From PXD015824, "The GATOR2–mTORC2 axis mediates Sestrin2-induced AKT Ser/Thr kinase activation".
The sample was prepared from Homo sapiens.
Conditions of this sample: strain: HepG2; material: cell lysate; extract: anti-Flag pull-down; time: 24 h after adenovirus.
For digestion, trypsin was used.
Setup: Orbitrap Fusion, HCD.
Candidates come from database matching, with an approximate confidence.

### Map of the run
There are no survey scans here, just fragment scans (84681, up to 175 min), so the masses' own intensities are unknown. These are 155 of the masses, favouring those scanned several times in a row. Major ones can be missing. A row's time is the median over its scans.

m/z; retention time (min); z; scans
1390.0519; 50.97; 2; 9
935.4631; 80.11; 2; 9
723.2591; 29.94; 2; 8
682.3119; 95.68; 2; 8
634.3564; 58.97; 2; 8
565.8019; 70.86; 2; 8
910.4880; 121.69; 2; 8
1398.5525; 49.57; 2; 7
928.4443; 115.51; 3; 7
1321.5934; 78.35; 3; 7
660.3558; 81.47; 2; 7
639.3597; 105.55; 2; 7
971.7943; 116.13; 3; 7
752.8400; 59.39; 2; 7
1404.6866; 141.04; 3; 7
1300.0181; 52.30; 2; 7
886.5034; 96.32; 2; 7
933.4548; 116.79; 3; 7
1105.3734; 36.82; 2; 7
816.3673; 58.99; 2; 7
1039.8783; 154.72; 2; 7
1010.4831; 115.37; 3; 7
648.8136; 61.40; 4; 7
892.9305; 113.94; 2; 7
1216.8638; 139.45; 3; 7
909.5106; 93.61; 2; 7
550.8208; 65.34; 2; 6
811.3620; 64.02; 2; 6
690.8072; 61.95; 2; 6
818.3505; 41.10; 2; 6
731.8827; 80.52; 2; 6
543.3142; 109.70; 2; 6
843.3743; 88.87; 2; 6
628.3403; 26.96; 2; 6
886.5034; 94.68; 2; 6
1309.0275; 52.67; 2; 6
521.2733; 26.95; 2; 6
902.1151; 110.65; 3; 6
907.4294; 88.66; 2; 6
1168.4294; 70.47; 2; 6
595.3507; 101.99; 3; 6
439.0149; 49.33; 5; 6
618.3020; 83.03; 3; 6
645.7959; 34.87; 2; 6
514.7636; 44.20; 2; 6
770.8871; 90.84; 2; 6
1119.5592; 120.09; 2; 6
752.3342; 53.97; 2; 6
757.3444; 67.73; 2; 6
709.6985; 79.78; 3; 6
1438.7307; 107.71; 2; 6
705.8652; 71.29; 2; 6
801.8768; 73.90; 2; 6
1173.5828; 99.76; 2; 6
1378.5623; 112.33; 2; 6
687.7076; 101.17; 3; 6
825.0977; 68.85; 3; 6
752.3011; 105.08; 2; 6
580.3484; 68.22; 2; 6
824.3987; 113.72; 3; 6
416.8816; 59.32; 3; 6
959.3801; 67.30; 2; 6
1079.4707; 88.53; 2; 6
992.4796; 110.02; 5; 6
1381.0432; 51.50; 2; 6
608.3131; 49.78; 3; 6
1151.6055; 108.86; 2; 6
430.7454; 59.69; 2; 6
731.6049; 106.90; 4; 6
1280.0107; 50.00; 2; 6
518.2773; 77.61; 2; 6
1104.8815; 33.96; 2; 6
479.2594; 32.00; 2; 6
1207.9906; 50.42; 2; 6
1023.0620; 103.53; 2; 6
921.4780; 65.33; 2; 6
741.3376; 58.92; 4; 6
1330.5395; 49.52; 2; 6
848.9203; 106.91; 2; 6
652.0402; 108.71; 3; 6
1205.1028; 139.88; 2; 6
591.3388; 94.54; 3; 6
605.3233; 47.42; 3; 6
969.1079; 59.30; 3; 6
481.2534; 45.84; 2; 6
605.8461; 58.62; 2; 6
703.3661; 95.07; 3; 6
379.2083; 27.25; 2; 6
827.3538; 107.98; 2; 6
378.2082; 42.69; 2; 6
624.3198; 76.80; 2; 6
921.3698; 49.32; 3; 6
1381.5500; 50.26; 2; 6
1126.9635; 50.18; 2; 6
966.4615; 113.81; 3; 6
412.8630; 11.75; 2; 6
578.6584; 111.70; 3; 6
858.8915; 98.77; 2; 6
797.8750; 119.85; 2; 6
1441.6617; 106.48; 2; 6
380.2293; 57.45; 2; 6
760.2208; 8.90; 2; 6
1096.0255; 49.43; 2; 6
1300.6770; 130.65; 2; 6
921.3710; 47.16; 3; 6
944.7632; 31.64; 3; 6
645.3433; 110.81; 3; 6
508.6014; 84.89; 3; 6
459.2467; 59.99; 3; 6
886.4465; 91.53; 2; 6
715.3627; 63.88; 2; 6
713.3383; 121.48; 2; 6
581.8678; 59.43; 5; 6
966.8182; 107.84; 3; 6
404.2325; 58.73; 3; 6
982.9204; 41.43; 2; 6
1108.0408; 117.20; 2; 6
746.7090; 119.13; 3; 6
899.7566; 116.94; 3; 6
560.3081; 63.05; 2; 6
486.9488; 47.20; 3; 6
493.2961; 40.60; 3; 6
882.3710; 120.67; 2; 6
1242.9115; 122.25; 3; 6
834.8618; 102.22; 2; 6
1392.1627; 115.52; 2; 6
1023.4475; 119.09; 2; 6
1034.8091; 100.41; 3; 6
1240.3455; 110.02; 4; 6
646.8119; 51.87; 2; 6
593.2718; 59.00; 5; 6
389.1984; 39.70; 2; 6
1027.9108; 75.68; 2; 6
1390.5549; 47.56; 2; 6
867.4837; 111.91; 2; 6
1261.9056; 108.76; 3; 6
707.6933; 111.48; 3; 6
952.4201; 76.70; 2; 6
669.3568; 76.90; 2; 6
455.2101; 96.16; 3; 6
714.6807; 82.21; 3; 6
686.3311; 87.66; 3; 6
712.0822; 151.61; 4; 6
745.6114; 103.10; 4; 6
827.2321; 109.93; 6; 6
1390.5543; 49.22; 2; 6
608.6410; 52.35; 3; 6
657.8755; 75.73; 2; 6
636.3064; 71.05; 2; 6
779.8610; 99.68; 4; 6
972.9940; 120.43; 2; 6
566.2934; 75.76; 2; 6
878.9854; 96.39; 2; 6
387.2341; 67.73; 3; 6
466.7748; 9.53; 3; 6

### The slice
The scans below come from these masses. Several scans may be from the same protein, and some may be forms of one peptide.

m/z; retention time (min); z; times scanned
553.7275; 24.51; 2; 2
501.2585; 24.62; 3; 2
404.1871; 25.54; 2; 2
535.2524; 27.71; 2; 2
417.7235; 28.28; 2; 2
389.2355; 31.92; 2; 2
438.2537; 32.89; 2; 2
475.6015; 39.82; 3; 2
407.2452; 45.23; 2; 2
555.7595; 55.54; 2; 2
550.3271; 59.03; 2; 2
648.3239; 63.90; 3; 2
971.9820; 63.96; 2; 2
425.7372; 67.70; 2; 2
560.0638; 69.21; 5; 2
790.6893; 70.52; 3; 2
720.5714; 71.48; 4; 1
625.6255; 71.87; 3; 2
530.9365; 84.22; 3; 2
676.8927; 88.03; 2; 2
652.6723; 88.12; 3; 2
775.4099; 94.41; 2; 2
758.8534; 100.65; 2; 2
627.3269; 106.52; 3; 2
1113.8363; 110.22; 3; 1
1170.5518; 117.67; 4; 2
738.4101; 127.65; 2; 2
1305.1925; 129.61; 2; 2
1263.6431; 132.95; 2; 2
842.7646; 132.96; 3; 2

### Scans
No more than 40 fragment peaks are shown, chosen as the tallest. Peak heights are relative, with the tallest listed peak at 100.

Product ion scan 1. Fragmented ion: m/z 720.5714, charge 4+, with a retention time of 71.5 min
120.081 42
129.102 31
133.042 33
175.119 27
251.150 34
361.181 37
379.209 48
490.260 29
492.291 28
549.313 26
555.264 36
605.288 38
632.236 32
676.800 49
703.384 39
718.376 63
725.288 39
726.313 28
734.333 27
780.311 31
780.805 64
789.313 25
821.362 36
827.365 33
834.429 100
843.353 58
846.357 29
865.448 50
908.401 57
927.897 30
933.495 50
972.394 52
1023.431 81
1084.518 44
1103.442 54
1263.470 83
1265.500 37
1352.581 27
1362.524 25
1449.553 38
Top hit: KLVFDDFC[Carbamidomethyl]DSSNVSNKDSSEDDISR (confidence 0.90)
Assignments: 175.12 (y_1+), 490.26 (y_4+), 605.29 (y_5+), 734.33 (y_6+), 821.36 (y_7+), 908.40 (y_8+), 1023.43 (y_9+), 1352.58 (y_12+), 676.80 (y_12++), 927.90 (y_17++), 718.38 (b_6+), 865.45 (b_7+), 120.08 (F immonium), 133.04 (C(cam) immonium)
Likely interfering peptide: IHQIGPGMVQQIQSVC[Carbamidomethyl]MEC[Carbamidomethyl]QGHGER (4+, m/z 720.58): 251.15 (b_2+), 361.18 (y_3+), 379.21 (b_3+), 492.29 (b_4+), 549.31 (b_5+), 555.26 (y_5+), 703.38 (b_7+), 834.43 (b_8+), 843.35 (y_7+), 933.50 (b_9+), 972.39 (y_8+), 1103.44 (y_9+), 1263.47 (y_10+), 1362.52 (y_11+)

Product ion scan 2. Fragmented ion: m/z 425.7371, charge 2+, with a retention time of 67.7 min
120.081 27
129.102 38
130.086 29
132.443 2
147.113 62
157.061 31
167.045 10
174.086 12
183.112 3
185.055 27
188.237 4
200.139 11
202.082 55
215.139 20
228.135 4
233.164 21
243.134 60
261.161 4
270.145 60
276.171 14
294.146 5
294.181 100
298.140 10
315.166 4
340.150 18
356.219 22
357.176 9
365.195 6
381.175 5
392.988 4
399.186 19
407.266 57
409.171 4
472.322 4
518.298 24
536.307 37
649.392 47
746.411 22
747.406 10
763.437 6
Top hit: SNLELFK (confidence 0.99)
Assignments: 147.11 (y_1+), 294.18 (y_2+), 407.27 (y_3+), 536.31 (y_4+), 649.39 (y_5+), 763.44 (y_6+), 202.08 (b_2+), 315.17 (b_3+), 129.10 (y_1-H2O+), 130.09 (y_1-NH3+), 276.17 (y_2-H2O+), 518.30 (y_4-H2O+), 746.41 (y_6-NH3+), 185.06 (b_2-NH3+), 298.14 (b_3-NH3+), 174.09 (a_2+), 200.14 (int. NL-CO), 215.14 (int. LE-CO), 228.14 (int. NL), 233.16 (int. LF-CO), 243.13 (int. LE), 261.16 (int. LF), 356.22 (int. LEL), 357.18 (int. NLE), 120.08 (F immonium)

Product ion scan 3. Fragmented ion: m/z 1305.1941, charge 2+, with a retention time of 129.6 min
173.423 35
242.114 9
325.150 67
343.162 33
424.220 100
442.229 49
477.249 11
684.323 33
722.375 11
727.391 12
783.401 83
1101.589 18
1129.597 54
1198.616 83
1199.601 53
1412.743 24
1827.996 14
Top hit: [Acetyl]-AQTVQNVTLSLTLPITC[Carbamidomethyl]HIC[Carbamidomethyl]LGK (confidence 0.90)
Assignments: 477.25 (y_4+), 727.39 (y_6+), 1198.62 (y_10+), 1412.74 (y_12+), 242.11 (b_2+), 343.16 (b_3+), 442.23 (b_4+), 684.32 (b_6+), 783.40 (b_7+), 325.15 (b_3-H2O+), 424.22 (b_4-H2O+)

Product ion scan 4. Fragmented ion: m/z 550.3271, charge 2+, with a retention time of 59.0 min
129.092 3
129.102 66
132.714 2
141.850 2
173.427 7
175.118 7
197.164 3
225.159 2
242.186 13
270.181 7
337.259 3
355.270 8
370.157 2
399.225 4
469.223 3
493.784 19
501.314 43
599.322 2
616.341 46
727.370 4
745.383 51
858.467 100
Top hit: LKLEN[Deamidated]GGLVR (confidence 0.99)
Assignments: 175.12 (y_1+), 501.31 (y_5+), 616.34 (y_6+), 745.38 (y_7+), 858.47 (y_8+), 493.78 (y_9++), 242.19 (b_2+), 355.27 (b_3+), 727.37 (y_7-H2O+), 225.16 (b_2-NH3+), 337.26 (b_3-H2O+), 270.18 (int. GLV)

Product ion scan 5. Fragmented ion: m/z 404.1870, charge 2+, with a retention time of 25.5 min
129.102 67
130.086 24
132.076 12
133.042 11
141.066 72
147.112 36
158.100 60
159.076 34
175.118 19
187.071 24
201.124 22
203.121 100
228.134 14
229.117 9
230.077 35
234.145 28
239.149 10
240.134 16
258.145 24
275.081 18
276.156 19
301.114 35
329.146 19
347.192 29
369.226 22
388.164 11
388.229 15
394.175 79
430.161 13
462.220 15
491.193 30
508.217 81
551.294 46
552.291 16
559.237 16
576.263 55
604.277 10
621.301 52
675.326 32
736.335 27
Top hit: ADLNC[Carbamidomethyl]SK (confidence 0.99)
Assignments: 147.11 (y_1+), 234.15 (y_2+), 394.18 (y_3+), 508.22 (y_4+), 621.30 (y_5+), 736.34 (y_6+), 187.07 (b_2+), 129.10 (y_1-H2O+), 130.09 (y_1-NH3+), 491.19 (y_4-NH3+), 604.28 (y_5-NH3+), 159.08 (a_2+), 388.16 (int. LNC[Carbamidomethyl]), 133.04 (C(cam) immonium)
Likely interfering peptide: MVNDAEK (2+, m/z 403.69): 276.16 (y_2+), 347.19 (y_3+), 462.22 (y_4+), 576.26 (y_5+), 675.33 (y_6+)

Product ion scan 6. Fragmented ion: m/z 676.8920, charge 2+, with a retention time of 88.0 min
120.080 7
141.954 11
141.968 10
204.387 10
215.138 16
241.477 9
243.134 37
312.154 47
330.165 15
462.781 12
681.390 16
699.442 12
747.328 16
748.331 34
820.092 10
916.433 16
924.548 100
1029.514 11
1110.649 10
Top hit: LESVPQALTGLPK (confidence 0.90)
Assignments: 699.44 (y_7+), 924.55 (y_9+), 462.78 (y_9++), 1110.65 (y_11+), 243.13 (b_2+), 330.17 (b_3+), 312.15 (b_3-H2O+), 215.14 (a_2+)

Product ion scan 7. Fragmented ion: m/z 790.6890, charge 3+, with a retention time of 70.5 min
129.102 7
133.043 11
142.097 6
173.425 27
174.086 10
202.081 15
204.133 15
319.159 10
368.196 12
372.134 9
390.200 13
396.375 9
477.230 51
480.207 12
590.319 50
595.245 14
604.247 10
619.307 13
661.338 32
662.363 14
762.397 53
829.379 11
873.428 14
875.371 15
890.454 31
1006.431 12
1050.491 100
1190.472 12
Top hit: NSSEEKEAMNSIC[Carbamidomethyl]QTALSADGK (confidence 0.99)
Assignments: 204.13 (y_2+), 319.16 (y_3+), 390.20 (y_4+), 477.23 (y_5+), 590.32 (y_6+), 762.40 (y_8+), 890.45 (y_9+), 1050.49 (y_10+), 202.08 (b_2+), 875.37 (b_8+), 604.25 (b_11++), 129.10 (y_1-H2O+), 873.43 (y_9-NH3+), 1190.47 (b_11-NH3+), 595.25 (b_11-H2O++), 174.09 (a_2+), 133.04 (C(cam) immonium)

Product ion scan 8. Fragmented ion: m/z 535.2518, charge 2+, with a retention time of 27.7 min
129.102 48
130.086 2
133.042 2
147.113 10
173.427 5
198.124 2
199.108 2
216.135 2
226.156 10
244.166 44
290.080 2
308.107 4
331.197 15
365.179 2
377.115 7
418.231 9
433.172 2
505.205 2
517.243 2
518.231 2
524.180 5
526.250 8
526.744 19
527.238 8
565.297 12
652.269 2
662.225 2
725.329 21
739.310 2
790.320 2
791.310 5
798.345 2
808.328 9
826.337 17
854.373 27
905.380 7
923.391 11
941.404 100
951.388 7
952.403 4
Top hit: KSEC[Carbamidomethyl]FSSPK (confidence 0.99)
Assignments: 147.11 (y_1+), 244.17 (y_2+), 331.20 (y_3+), 418.23 (y_4+), 565.30 (y_5+), 725.33 (y_6+), 854.37 (y_7+), 941.40 (y_8+), 216.14 (b_2+), 505.21 (b_4+), 652.27 (b_5+), 739.31 (b_6+), 826.34 (b_7+), 923.39 (b_8+), 129.10 (y_1-H2O+), 130.09 (y_1-NH3+), 226.16 (y_2-H2O+), 198.12 (b_2-H2O+), 199.11 (b_2-NH3+), 808.33 (b_7-H2O+), 905.38 (b_8-H2O+), 798.35 (a_7+), 526.25 (parent-H2O++), 526.74 (parent-NH3++), 290.08 (int. EC[Carbamidomethyl]), 308.11 (int. C[Carbamidomethyl]F), 377.12 (int. SEC[Carbamidomethyl]), 524.18 (int. SEC[Carbamidomethyl]F), 133.04 (C(cam) immonium)

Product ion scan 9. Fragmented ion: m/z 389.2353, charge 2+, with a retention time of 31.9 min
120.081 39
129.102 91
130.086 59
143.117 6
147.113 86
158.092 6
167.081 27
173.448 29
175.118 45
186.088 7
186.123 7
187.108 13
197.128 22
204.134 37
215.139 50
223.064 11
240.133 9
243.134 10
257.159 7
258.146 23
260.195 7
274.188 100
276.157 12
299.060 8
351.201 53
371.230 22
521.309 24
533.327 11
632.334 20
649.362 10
Top hit: KQGIFGK (confidence 0.99)
Assignments: 147.11 (y_1+), 204.13 (y_2+), 351.20 (y_3+), 521.31 (y_5+), 649.36 (y_6+), 257.16 (b_2+), 129.10 (y_1-H2O+), 130.09 (y_1-NH3+), 186.12 (y_2-H2O+), 187.11 (y_2-NH3+), 632.33 (y_6-NH3+), 240.13 (b_2-NH3+), 158.09 (int. QG-CO), 186.09 (int. QG), 120.08 (F immonium)

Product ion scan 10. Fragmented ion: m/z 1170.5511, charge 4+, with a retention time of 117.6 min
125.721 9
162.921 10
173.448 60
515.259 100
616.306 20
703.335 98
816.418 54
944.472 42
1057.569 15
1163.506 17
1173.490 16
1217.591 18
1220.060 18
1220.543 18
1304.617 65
Top hit: EWGNKPSDC[Carbamidomethyl]VPYKDEELYDLPAPC[Carbamidomethyl]TPLSLSC[Carbamidomethyl]LQLSTPENR (confidence 0.90)
Assignments: 515.26 (y_4+), 616.31 (y_5+), 703.34 (y_6+), 816.42 (y_7+), 944.47 (y_8+), 1057.57 (y_9+), 1217.59 (y_10+), 1304.62 (y_11+), 1173.49 (b_10+), 1163.51 (b_19++), 1220.06 (b_20++)

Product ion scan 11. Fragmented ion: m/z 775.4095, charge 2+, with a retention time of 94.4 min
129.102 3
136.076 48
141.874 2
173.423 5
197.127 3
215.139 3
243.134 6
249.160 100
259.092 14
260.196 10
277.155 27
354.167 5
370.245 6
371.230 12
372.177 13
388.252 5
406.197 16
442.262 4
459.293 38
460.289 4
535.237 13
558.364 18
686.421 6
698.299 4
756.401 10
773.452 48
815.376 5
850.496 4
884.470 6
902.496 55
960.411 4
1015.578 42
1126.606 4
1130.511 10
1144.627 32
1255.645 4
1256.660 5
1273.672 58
Top hit: YIEELESQVAQLK (confidence 0.99)
Assignments: 260.20 (y_2+), 388.25 (y_3+), 459.29 (y_4+), 558.36 (y_5+), 686.42 (y_6+), 773.45 (y_7+), 902.50 (y_8+), 1015.58 (y_9+), 1144.63 (y_10+), 1273.67 (y_11+), 277.16 (b_2+), 406.20 (b_3+), 535.24 (b_4+), 129.10 (y_1-H2O+), 370.25 (y_3-H2O+), 371.23 (y_3-NH3+), 442.26 (y_4-NH3+), 1126.61 (y_10-H2O+), 1255.65 (y_11-H2O+), 249.16 (a_2+), 215.14 (int. IE-CO), 243.13 (int. IE), 259.09 (int. EE), 354.17 (int. IEE-H2O), 372.18 (int. IEE), 136.08 (Y immonium)

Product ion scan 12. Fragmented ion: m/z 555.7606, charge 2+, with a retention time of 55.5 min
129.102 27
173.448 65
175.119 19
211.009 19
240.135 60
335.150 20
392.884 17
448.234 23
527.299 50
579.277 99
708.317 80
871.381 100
Top hit: [Gln->pyro-Glu]-QKYEMLC[Carbamidomethyl]R (confidence 0.90)
Assignments: 175.12 (y_1+), 335.15 (y_2+), 448.23 (y_3+), 579.28 (y_4+), 708.32 (y_5+), 871.38 (y_6+), 240.14 (b_2+)

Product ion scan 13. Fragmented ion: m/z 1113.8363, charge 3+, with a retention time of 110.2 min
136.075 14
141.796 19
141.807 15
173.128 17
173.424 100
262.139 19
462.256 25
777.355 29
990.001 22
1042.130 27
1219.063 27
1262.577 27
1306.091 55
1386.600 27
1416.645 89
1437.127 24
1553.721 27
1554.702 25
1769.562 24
Top hit: not identified

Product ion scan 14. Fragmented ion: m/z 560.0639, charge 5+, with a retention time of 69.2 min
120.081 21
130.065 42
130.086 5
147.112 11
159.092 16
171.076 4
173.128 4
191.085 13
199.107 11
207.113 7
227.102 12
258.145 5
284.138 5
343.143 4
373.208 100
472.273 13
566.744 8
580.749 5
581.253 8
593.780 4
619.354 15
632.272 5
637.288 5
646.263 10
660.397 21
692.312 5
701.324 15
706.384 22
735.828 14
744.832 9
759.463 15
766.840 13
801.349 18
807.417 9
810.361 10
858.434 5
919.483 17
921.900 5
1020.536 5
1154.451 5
Top hit: MSSEMHSLHNHLQSPWSTSFVPEK (confidence 0.90)
Assignments: 147.11 (y_1+), 373.21 (y_3+), 472.27 (y_4+), 619.35 (y_5+), 706.38 (y_6+), 807.42 (y_7+), 1154.45 (b_10+), 646.26 (b_11++), 766.84 (b_13++), 810.36 (b_14++), 130.09 (y_1-NH3+), 258.15 (y_2-H2O+), 801.35 (b_14-H2O++), 191.09 (a_2+), 199.11 (int. PE-CO), 227.10 (int. PE), 284.14 (int. PW), 120.08 (F immonium), 159.09 (W immonium)

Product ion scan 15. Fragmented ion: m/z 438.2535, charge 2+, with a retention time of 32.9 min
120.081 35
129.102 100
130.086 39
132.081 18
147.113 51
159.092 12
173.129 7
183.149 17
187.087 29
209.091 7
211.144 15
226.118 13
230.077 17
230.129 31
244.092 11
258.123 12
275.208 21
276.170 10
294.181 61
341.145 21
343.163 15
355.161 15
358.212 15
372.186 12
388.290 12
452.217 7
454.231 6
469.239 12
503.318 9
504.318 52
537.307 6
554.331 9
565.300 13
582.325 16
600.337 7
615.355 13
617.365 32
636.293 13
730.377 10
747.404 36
Top hit: KNEPIFK (confidence 0.99)
Assignments: 147.11 (y_1+), 294.18 (y_2+), 504.32 (y_4+), 747.40 (y_6+), 372.19 (b_3+), 469.24 (b_4+), 582.33 (b_5+), 129.10 (y_1-H2O+), 130.09 (y_1-NH3+), 276.17 (y_2-H2O+), 615.36 (y_5-H2O+), 730.38 (y_6-NH3+), 226.12 (b_2-NH3+), 355.16 (b_3-NH3+), 452.22 (b_4-NH3+), 565.30 (b_5-NH3+), 554.33 (a_5+), 183.15 (int. PI-CO), 211.14 (int. PI), 244.09 (int. NE), 341.15 (int. NEP), 358.21 (int. PIF), 454.23 (int. NEPI), 120.08 (F immonium)

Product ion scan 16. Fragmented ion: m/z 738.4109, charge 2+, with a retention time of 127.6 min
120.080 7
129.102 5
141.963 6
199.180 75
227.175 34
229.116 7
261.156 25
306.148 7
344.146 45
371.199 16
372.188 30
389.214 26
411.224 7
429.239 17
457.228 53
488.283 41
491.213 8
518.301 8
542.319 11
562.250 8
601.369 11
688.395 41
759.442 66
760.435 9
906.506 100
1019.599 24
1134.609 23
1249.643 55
Top hit: ILDDIFASLVQNK (confidence 0.99)
Assignments: 261.16 (y_2+), 389.21 (y_3+), 488.28 (y_4+), 601.37 (y_5+), 688.40 (y_6+), 759.44 (y_7+), 906.51 (y_8+), 1019.60 (y_9+), 1134.61 (y_10+), 1249.64 (y_11+), 227.18 (b_2+), 457.23 (b_4+), 129.10 (y_1-H2O+), 372.19 (y_3-NH3+), 199.18 (a_2+), 229.12 (int. LD), 306.15 (int. FAS), 344.15 (int. LDD), 491.21 (int. DDIF), 120.08 (F immonium)

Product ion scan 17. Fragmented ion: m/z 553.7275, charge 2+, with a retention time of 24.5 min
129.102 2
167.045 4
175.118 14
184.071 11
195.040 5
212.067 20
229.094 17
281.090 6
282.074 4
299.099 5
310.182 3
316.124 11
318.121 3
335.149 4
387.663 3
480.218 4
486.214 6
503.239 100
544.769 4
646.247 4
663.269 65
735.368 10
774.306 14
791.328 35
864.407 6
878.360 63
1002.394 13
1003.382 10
Top hit: NNSQC[Carbamidomethyl]PAC[Carbamidomethyl]R (confidence 0.99)
Assignments: 175.12 (y_1+), 335.15 (y_2+), 503.24 (y_4+), 663.27 (y_5+), 791.33 (y_6+), 878.36 (y_7+), 229.09 (b_2+), 316.12 (b_3+), 318.12 (y_2-NH3+), 486.21 (y_4-NH3+), 646.25 (y_5-NH3+), 774.31 (y_6-NH3+), 212.07 (b_2-NH3+), 299.10 (b_3-NH3+)

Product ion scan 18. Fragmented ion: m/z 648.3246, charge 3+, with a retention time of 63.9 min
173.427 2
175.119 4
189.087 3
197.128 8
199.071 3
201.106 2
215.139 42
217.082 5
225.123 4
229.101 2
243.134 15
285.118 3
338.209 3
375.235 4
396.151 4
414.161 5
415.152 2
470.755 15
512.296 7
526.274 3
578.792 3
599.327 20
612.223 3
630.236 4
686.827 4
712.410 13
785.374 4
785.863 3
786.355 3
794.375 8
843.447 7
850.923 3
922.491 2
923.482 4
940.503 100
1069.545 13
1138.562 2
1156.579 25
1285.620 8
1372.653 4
Top hit: EIIGGTSESEPMLSHTVR (confidence 0.99)
Assignments: 175.12 (y_1+), 375.24 (y_3+), 512.30 (y_4+), 599.33 (y_5+), 712.41 (y_6+), 843.45 (y_7+), 940.50 (y_8+), 470.76 (y_8++), 1069.55 (y_9+), 1156.58 (y_10+), 578.79 (y_10++), 1285.62 (y_11+), 1372.65 (y_12+), 686.83 (y_12++), 794.38 (y_15++), 850.92 (y_16++), 243.13 (b_2+), 922.49 (y_8-H2O+), 923.48 (y_8-NH3+), 526.27 (y_9-H2O++), 1138.56 (y_10-H2O+), 785.37 (y_15-H2O++), 785.86 (y_15-NH3++), 225.12 (b_2-H2O+), 338.21 (b_3-H2O+), 215.14 (a_2+), 189.09 (int. TS), 199.07 (int. SE-H2O), 201.11 (int. PM-CO), 217.08 (int. SE), 229.10 (int. PM)

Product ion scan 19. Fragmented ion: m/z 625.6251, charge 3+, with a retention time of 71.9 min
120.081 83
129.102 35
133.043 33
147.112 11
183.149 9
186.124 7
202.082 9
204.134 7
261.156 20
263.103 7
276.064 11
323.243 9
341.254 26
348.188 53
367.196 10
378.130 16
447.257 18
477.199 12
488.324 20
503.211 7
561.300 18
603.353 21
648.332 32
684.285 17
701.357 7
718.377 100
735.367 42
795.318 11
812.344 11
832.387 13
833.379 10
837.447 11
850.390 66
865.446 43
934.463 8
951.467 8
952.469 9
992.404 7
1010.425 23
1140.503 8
Compared with scan 1, the neutral mass is about 1004.40 Da lighter. Shared peaks include scan 1's b_6+ and b_7+. Shifted by that mass: that scan's y_12+ to 348.19 (y_3+ here).
Top hit: KLVFDDFC[Carbamidomethyl]DSSNVSNK (confidence 0.99)
Assignments: 147.11 (y_1+), 261.16 (y_2+), 348.19 (y_3+), 447.26 (y_4+), 561.30 (y_5+), 648.33 (y_6+), 735.37 (y_7+), 850.39 (y_8+), 1010.43 (y_9+), 341.25 (b_3+), 488.32 (b_4+), 603.35 (b_5+), 718.38 (b_6+), 865.45 (b_7+), 1140.50 (b_9+), 129.10 (y_1-H2O+), 832.39 (y_8-H2O+), 992.40 (y_9-H2O+), 323.24 (b_3-H2O+), 701.36 (b_6-NH3+), 837.45 (a_7+), 202.08 (int. SN), 263.10 (int. FD), 276.06 (int. C[Carbamidomethyl]D), 378.13 (int. FDD), 477.20 (int. VFDD), 120.08 (F immonium), 133.04 (C(cam) immonium)
Likely interfering peptide: WLHGLESQIQSDDYGK (3+, m/z 625.97): 204.13 (y_2+), 367.20 (y_3+), 684.29 (y_6+), 812.34 (y_7+), 951.47 (b_8+)

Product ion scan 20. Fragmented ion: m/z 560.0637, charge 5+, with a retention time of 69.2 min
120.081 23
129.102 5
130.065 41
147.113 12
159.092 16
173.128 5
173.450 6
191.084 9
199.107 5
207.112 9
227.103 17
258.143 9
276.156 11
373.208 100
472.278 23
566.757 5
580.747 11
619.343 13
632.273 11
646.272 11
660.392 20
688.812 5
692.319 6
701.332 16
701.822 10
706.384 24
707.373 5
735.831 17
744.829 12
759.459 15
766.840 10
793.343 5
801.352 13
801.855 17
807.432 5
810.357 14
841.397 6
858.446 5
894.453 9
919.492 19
Same precursor as scan 14 and at about the same time. Recurring here: scan 14's b_13++, b_14++, y_1+, y_3+, y_4+, y_5+, y_6+ and y_7+.
Top hit: MSSEMHSLHNHLQSPWSTSFVPEK (confidence 0.90)
Assignments: 147.11 (y_1+), 276.16 (y_2+), 373.21 (y_3+), 472.28 (y_4+), 619.34 (y_5+), 706.38 (y_6+), 807.43 (y_7+), 894.45 (y_8+), 646.27 (b_11++), 766.84 (b_13++), 810.36 (b_14++), 129.10 (y_1-H2O+), 258.14 (y_2-H2O+), 801.35 (b_14-H2O++), 801.86 (b_14-NH3++), 191.08 (a_2+), 199.11 (int. PE-CO), 227.10 (int. PE), 120.08 (F immonium), 159.09 (W immonium)

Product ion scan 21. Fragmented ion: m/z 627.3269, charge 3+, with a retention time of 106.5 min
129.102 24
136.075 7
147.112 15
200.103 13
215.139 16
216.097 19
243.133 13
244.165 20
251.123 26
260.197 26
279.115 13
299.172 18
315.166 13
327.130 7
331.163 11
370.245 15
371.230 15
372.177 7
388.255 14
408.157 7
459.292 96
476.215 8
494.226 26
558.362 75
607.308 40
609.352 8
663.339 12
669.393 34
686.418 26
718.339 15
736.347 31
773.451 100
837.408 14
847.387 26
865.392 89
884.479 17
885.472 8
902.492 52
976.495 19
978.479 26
Relative to scan 11, this peptide measures about 330.15 Da heavier. Recurring here: that scan's y_2+, y_3+, y_4+, y_5+, y_6+, y_7+ and y_8+. Shifted by that mass: that scan's b_2+ to 607.31 (b_5+ here), b_3+ to 736.35 (b_6+ here), b_4+ to 865.39 (b_7+ here).
Top hit: SDKYIEELESQVAQLK (confidence 0.99)
Assignments: 147.11 (y_1+), 260.20 (y_2+), 388.26 (y_3+), 459.29 (y_4+), 558.36 (y_5+), 686.42 (y_6+), 773.45 (y_7+), 902.49 (y_8+), 331.16 (b_3+), 494.23 (b_4+), 607.31 (b_5+), 736.35 (b_6+), 865.39 (b_7+), 978.48 (b_8+), 129.10 (y_1-H2O+), 370.25 (y_3-H2O+), 371.23 (y_3-NH3+), 669.39 (y_6-NH3+), 884.48 (y_8-H2O+), 885.47 (y_8-NH3+), 476.22 (b_4-H2O+), 718.34 (b_6-H2O+), 847.39 (b_7-H2O+), 200.10 (int. AQ), 215.14 (int. IE-CO), 216.10 (int. SQ), 243.13 (int. IE), 299.17 (int. QVA), 315.17 (int. SQV), 372.18 (int. IEE), 136.08 (Y immonium)

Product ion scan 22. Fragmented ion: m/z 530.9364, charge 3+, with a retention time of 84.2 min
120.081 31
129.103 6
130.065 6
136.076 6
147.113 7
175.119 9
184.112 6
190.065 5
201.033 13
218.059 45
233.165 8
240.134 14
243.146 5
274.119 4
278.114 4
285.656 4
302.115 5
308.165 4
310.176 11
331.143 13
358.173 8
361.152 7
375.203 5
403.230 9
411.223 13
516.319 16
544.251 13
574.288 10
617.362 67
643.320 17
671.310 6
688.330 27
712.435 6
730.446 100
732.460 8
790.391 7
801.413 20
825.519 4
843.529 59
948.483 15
Top hit: NKDWVFINYTYK (confidence 0.99)
Assignments: 147.11 (y_1+), 310.18 (y_2+), 411.22 (y_3+), 574.29 (y_4+), 688.33 (y_5+), 801.41 (y_6+), 948.48 (y_7+), 243.15 (b_2+), 358.17 (b_3+), 544.25 (b_4+), 643.32 (b_5+), 790.39 (b_6+), 129.10 (y_1-H2O+), 671.31 (y_5-NH3+), 375.20 (int. FIN), 120.08 (F immonium), 136.08 (Y immonium)

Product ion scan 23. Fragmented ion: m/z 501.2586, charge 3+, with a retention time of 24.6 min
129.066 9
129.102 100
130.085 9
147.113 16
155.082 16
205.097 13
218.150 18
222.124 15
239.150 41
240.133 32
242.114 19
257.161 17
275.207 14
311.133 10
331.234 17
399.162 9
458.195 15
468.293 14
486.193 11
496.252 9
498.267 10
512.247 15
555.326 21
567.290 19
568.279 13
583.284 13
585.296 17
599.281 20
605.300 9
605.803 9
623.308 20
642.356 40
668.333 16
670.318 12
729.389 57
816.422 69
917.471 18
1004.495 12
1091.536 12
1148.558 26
Top hit: KQPGSSTSSSSHLAK (confidence 0.99)
Assignments: 147.11 (y_1+), 218.15 (y_2+), 331.23 (y_3+), 468.29 (y_4+), 555.33 (y_5+), 642.36 (y_6+), 729.39 (y_7+), 816.42 (y_8+), 917.47 (y_9+), 1004.50 (y_10+), 1091.54 (y_11+), 1148.56 (y_12+), 623.31 (y_13++), 257.16 (b_2+), 498.27 (b_5+), 585.30 (b_6+), 129.10 (y_1-H2O+), 130.09 (y_1-NH3+), 239.15 (b_2-H2O+), 240.13 (b_2-NH3+), 567.29 (b_6-H2O+), 668.33 (b_7-H2O+), 155.08 (int. PG), 242.11 (int. PGS), 399.16 (int. SSSH)

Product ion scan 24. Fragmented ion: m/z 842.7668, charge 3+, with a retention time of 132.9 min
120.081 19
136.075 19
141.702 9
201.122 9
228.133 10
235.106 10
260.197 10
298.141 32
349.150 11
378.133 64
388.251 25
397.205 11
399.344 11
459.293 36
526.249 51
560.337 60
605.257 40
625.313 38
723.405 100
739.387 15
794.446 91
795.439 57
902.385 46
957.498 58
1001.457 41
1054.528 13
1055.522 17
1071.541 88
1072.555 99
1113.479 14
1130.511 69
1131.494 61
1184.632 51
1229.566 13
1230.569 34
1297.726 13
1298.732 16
Top hit: FDDLNPEAVEVLLNYAYTAQLK (confidence 0.99)
Assignments: 260.20 (y_2+), 388.25 (y_3+), 459.29 (y_4+), 560.34 (y_5+), 723.41 (y_6+), 794.45 (y_7+), 957.50 (y_8+), 1071.54 (y_9+), 1184.63 (y_10+), 1297.73 (y_11+), 378.13 (b_3+), 605.26 (b_5+), 902.39 (b_8+), 1001.46 (b_9+), 1130.51 (b_10+), 1229.57 (b_11+), 1054.53 (y_9-NH3+), 1113.48 (b_10-NH3+), 235.11 (a_2+), 228.13 (int. LN), 298.14 (int. PEA), 349.15 (int. NYA), 526.25 (int. PEAVE), 120.08 (F immonium), 136.08 (Y immonium), 1055.52 (y_9-NH3+ 13C), 1298.73 (y_11+ 13C)

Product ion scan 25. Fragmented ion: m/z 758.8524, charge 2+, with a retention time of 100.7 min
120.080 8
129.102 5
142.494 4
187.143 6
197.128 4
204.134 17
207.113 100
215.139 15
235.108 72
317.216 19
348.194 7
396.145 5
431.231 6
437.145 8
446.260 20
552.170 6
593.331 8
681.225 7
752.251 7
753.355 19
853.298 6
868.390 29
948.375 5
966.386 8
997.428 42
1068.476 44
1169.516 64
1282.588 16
Top hit: SFLTAEDC[Carbamidomethyl]FELGK (confidence 0.99)
Assignments: 204.13 (y_2+), 317.22 (y_3+), 446.26 (y_4+), 593.33 (y_5+), 753.36 (y_6+), 868.39 (y_7+), 997.43 (y_8+), 1068.48 (y_9+), 1169.52 (y_10+), 1282.59 (y_11+), 235.11 (b_2+), 348.19 (b_3+), 129.10 (y_1-H2O+), 431.23 (b_4-H2O+), 207.11 (a_2+), 187.14 (int. LT-CO), 197.13 (int. LT-H2O), 215.14 (int. LT), 120.08 (F immonium)

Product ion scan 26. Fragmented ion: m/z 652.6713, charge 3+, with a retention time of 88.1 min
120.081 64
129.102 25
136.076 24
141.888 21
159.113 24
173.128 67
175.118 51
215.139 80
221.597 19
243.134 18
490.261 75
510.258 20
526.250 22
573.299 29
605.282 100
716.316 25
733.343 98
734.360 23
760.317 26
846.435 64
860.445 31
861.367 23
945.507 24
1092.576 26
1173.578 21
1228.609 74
Top hit: ELLDEKGPEVLQDSLDR (confidence 0.85); else ELLEAVEPEVLQDSLDR via the M+1 peak (confidence 0.10)
Another sequence also explains some of the peaks.
Assignments (best match): 175.12 (y_1+), 490.26 (y_4+), 605.28 (y_5+), 733.34 (y_6+), 846.44 (y_7+), 945.51 (y_8+), 1228.61 (y_11+), 243.13 (b_2+), 716.32 (y_6-NH3+), 215.14 (a_2+)

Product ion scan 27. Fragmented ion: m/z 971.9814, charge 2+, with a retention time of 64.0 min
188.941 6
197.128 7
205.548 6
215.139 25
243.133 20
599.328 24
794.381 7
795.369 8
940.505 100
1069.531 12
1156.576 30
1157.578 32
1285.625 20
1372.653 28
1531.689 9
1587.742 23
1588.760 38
The same neutral mass as scan 18, at another charge and at about the same time. Recurring here: that scan's b_2+, y_5+, y_8+, y_9+, y_10+, y_11+, y_12+ and y_15++.
Top hit: EIIGGTSESEPMLSHTVR (confidence 0.90)
Assignments: 599.33 (y_5+), 940.51 (y_8+), 1069.53 (y_9+), 1156.58 (y_10+), 1285.63 (y_11+), 1372.65 (y_12+), 1587.74 (y_15+), 794.38 (y_15++), 243.13 (b_2+), 215.14 (a_2+), 1157.58 (y_10+ 13C)

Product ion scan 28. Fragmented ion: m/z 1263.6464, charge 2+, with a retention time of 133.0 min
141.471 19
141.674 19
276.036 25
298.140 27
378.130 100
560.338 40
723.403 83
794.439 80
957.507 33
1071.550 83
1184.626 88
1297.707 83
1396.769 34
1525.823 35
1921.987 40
The same neutral mass as scan 24, in a different charge state and at about the same time. The peaks in common include that scan's b_3+, y_5+, y_6+, y_7+, y_8+, y_9+, y_10+ and y_11+.
Top hit: FDDLNPEAVEVLLNYAYTAQLK (confidence 0.90)
Assignments: 560.34 (y_5+), 723.40 (y_6+), 794.44 (y_7+), 957.51 (y_8+), 1071.55 (y_9+), 1184.63 (y_10+), 1297.71 (y_11+), 1396.77 (y_12+), 1525.82 (y_13+), 378.13 (b_3+), 298.14 (int. PEA)

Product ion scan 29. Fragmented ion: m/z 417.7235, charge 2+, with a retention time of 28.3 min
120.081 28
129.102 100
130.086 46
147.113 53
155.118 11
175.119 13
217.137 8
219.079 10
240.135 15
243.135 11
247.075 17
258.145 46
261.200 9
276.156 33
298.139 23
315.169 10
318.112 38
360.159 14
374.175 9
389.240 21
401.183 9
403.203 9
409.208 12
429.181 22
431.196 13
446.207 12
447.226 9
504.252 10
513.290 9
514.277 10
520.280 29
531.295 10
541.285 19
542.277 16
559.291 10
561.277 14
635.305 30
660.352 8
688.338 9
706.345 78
Top hit: KADMLEK (confidence 0.99)
Assignments: 147.11 (y_1+), 276.16 (y_2+), 389.24 (y_3+), 520.28 (y_4+), 635.31 (y_5+), 706.35 (y_6+), 315.17 (b_3+), 446.21 (b_4+), 559.29 (b_5+), 688.34 (b_6+), 129.10 (y_1-H2O+), 130.09 (y_1-NH3+), 258.15 (y_2-H2O+), 298.14 (b_3-NH3+), 429.18 (b_4-NH3+), 541.29 (b_5-H2O+), 531.30 (a_5+), 409.21 (parent-NH3++), 219.08 (int. DM-CO), 243.14 (int. LE), 247.08 (int. DM), 318.11 (int. ADM), 360.16 (int. DML), 374.18 (int. MLE), 431.20 (int. ADML)

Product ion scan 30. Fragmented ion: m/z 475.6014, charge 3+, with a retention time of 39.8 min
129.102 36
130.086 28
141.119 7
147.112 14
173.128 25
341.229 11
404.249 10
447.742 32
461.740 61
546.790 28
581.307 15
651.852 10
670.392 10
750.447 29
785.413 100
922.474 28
Top hit: RLAISEDHVASVK (confidence 0.99)
Assignments: 147.11 (y_1+), 404.25 (y_4+), 341.23 (b_3+), 670.39 (b_6+), 785.41 (b_7+), 922.47 (b_8+), 461.74 (b_8++), 546.79 (b_10++), 129.10 (y_1-H2O+), 130.09 (y_1-NH3+), 581.31 (b_11-H2O++)

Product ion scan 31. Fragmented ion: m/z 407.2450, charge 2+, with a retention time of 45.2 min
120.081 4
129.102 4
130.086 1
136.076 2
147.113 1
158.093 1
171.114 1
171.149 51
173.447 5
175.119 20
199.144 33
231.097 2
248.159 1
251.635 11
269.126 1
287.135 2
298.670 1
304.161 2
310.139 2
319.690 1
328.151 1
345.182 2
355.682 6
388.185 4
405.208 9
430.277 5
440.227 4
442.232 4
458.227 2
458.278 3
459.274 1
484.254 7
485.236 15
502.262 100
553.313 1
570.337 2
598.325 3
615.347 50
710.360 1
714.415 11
Top hit: VVIPTER (confidence 0.99)
Assignments: 175.12 (y_1+), 304.16 (y_2+), 405.21 (y_3+), 502.26 (y_4+), 251.64 (y_4++), 615.35 (y_5+), 714.42 (y_6+), 199.14 (b_2+), 158.09 (y_1-NH3+), 287.14 (y_2-NH3+), 388.19 (y_3-NH3+), 484.25 (y_4-H2O+), 485.24 (y_4-NH3+), 598.33 (y_5-NH3+), 171.15 (a_2+), 231.10 (int. TE), 310.14 (int. PTE-H2O), 328.15 (int. PTE)

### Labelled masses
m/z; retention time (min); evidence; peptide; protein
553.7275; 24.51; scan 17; NNSQC[Carbamidomethyl]PAC[Carbamidomethyl]R; OBI1
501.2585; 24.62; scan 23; KQPGSSTSSSSHLAK; OBI1
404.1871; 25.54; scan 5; ADLNC[Carbamidomethyl]SK; OBI1
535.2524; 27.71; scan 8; KSEC[Carbamidomethyl]FSSPK; OBI1
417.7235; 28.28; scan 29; KADMLEK; STK38
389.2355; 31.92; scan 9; KQGIFGK; EML4
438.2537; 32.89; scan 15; KNEPIFK; U2SURP
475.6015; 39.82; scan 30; RLAISEDHVASVK; EML4
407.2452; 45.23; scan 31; VVIPTER; U2SURP
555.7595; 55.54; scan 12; [Gln->pyro-Glu]-QKYEMLC[Carbamidomethyl]R; P4HA1
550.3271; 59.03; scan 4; LKLEN[Deamidated]GGLVR; OBI1
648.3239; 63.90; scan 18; EIIGGTSESEPMLSHTVR; OBI1
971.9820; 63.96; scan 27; EIIGGTSESEPMLSHTVR; OBI1
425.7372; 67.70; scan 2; SNLELFK; U2SURP
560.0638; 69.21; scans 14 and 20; MSSEMHSLHNHLQSPWSTSFVPEK; OBI1
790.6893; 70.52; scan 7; NSSEEKEAMNSIC[Carbamidomethyl]QTALSADGK; OBI1
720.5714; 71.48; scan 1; KLVFDDFC[Carbamidomethyl]DSSNVSNKDSSEDDISR; OBI1
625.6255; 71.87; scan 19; KLVFDDFC[Carbamidomethyl]DSSNVSNK; OBI1
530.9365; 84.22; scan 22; NKDWVFINYTYK; STK38
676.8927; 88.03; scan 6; LESVPQALTGLPK; KDM3A
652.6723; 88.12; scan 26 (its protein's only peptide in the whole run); ELLDEKGPEVLQDSLDR; NBPF26 (or a close relative) (rests on one peptide)
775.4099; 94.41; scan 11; YIEELESQVAQLK; OBI1
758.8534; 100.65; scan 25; SFLTAEDC[Carbamidomethyl]FELGK; P4HA1
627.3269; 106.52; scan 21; SDKYIEELESQVAQLK; OBI1
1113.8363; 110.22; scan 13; unlabelled; -
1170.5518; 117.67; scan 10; EWGNKPSDC[Carbamidomethyl]VPYKDEELYDLPAPC[Carbamidomethyl]TPLSLSC[Carbamidomethyl]LQLSTPENR; OBI1
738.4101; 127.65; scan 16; ILDDIFASLVQNK; KDM3A
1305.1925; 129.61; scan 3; [Acetyl]-AQTVQNVTLSLTLPITC[Carbamidomethyl]HIC[Carbamidomethyl]LGK; OBI1
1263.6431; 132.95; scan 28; FDDLNPEAVEVLLNYAYTAQLK; IVNS1ABP
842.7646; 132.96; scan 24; FDDLNPEAVEVLLNYAYTAQLK; IVNS1ABP

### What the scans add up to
- Scans 1, 3, 4, 5, 7, 8, 10, 11, 14, 17, 18, 19, 20, 21, 23 and 27: 14 peptides of ORC ubiquitin ligase 1 (OBI1, Q5W0B1). These scans cover residues 2-24, 48-56, 67-84, 188-197, 243-280, 300-314, 334-340, 367-406, 425-449, 455-463 and 675-698 of its 726 residues.
- Scans 2, 15 and 31: 3 peptides of U2 snRNP-associated SURP motif-containing protein (U2SURP, O15042). These scans cover residues 202-208, 419-425 and 749-755 of its 1029 residues.
- Scans 6 and 16: 2 peptides of Lysine-specific demethylase 3A (KDM3A, Q9Y4C1). These scans cover residues 403-415 and 906-918 of its 1321 residues.
- Scans 9 and 30: 2 peptides of Echinoderm microtubule-associated protein-like 4 (EML4, Q9HC35). These scans cover residues 51-63 and 446-452 of its 981 residues.
- Scans 12 and 25: 2 peptides of Prolyl 4-hydroxylase subunit alpha-1 (P4HA1, P13674). These scans cover residues 160-172 and 287-294 of its 534 residues.
- Scans 22 and 29: 2 peptides of Serine/threonine-protein kinase 38 (STK38, Q15208). These scans cover residues 122-128 and 435-446 of its 465 residues.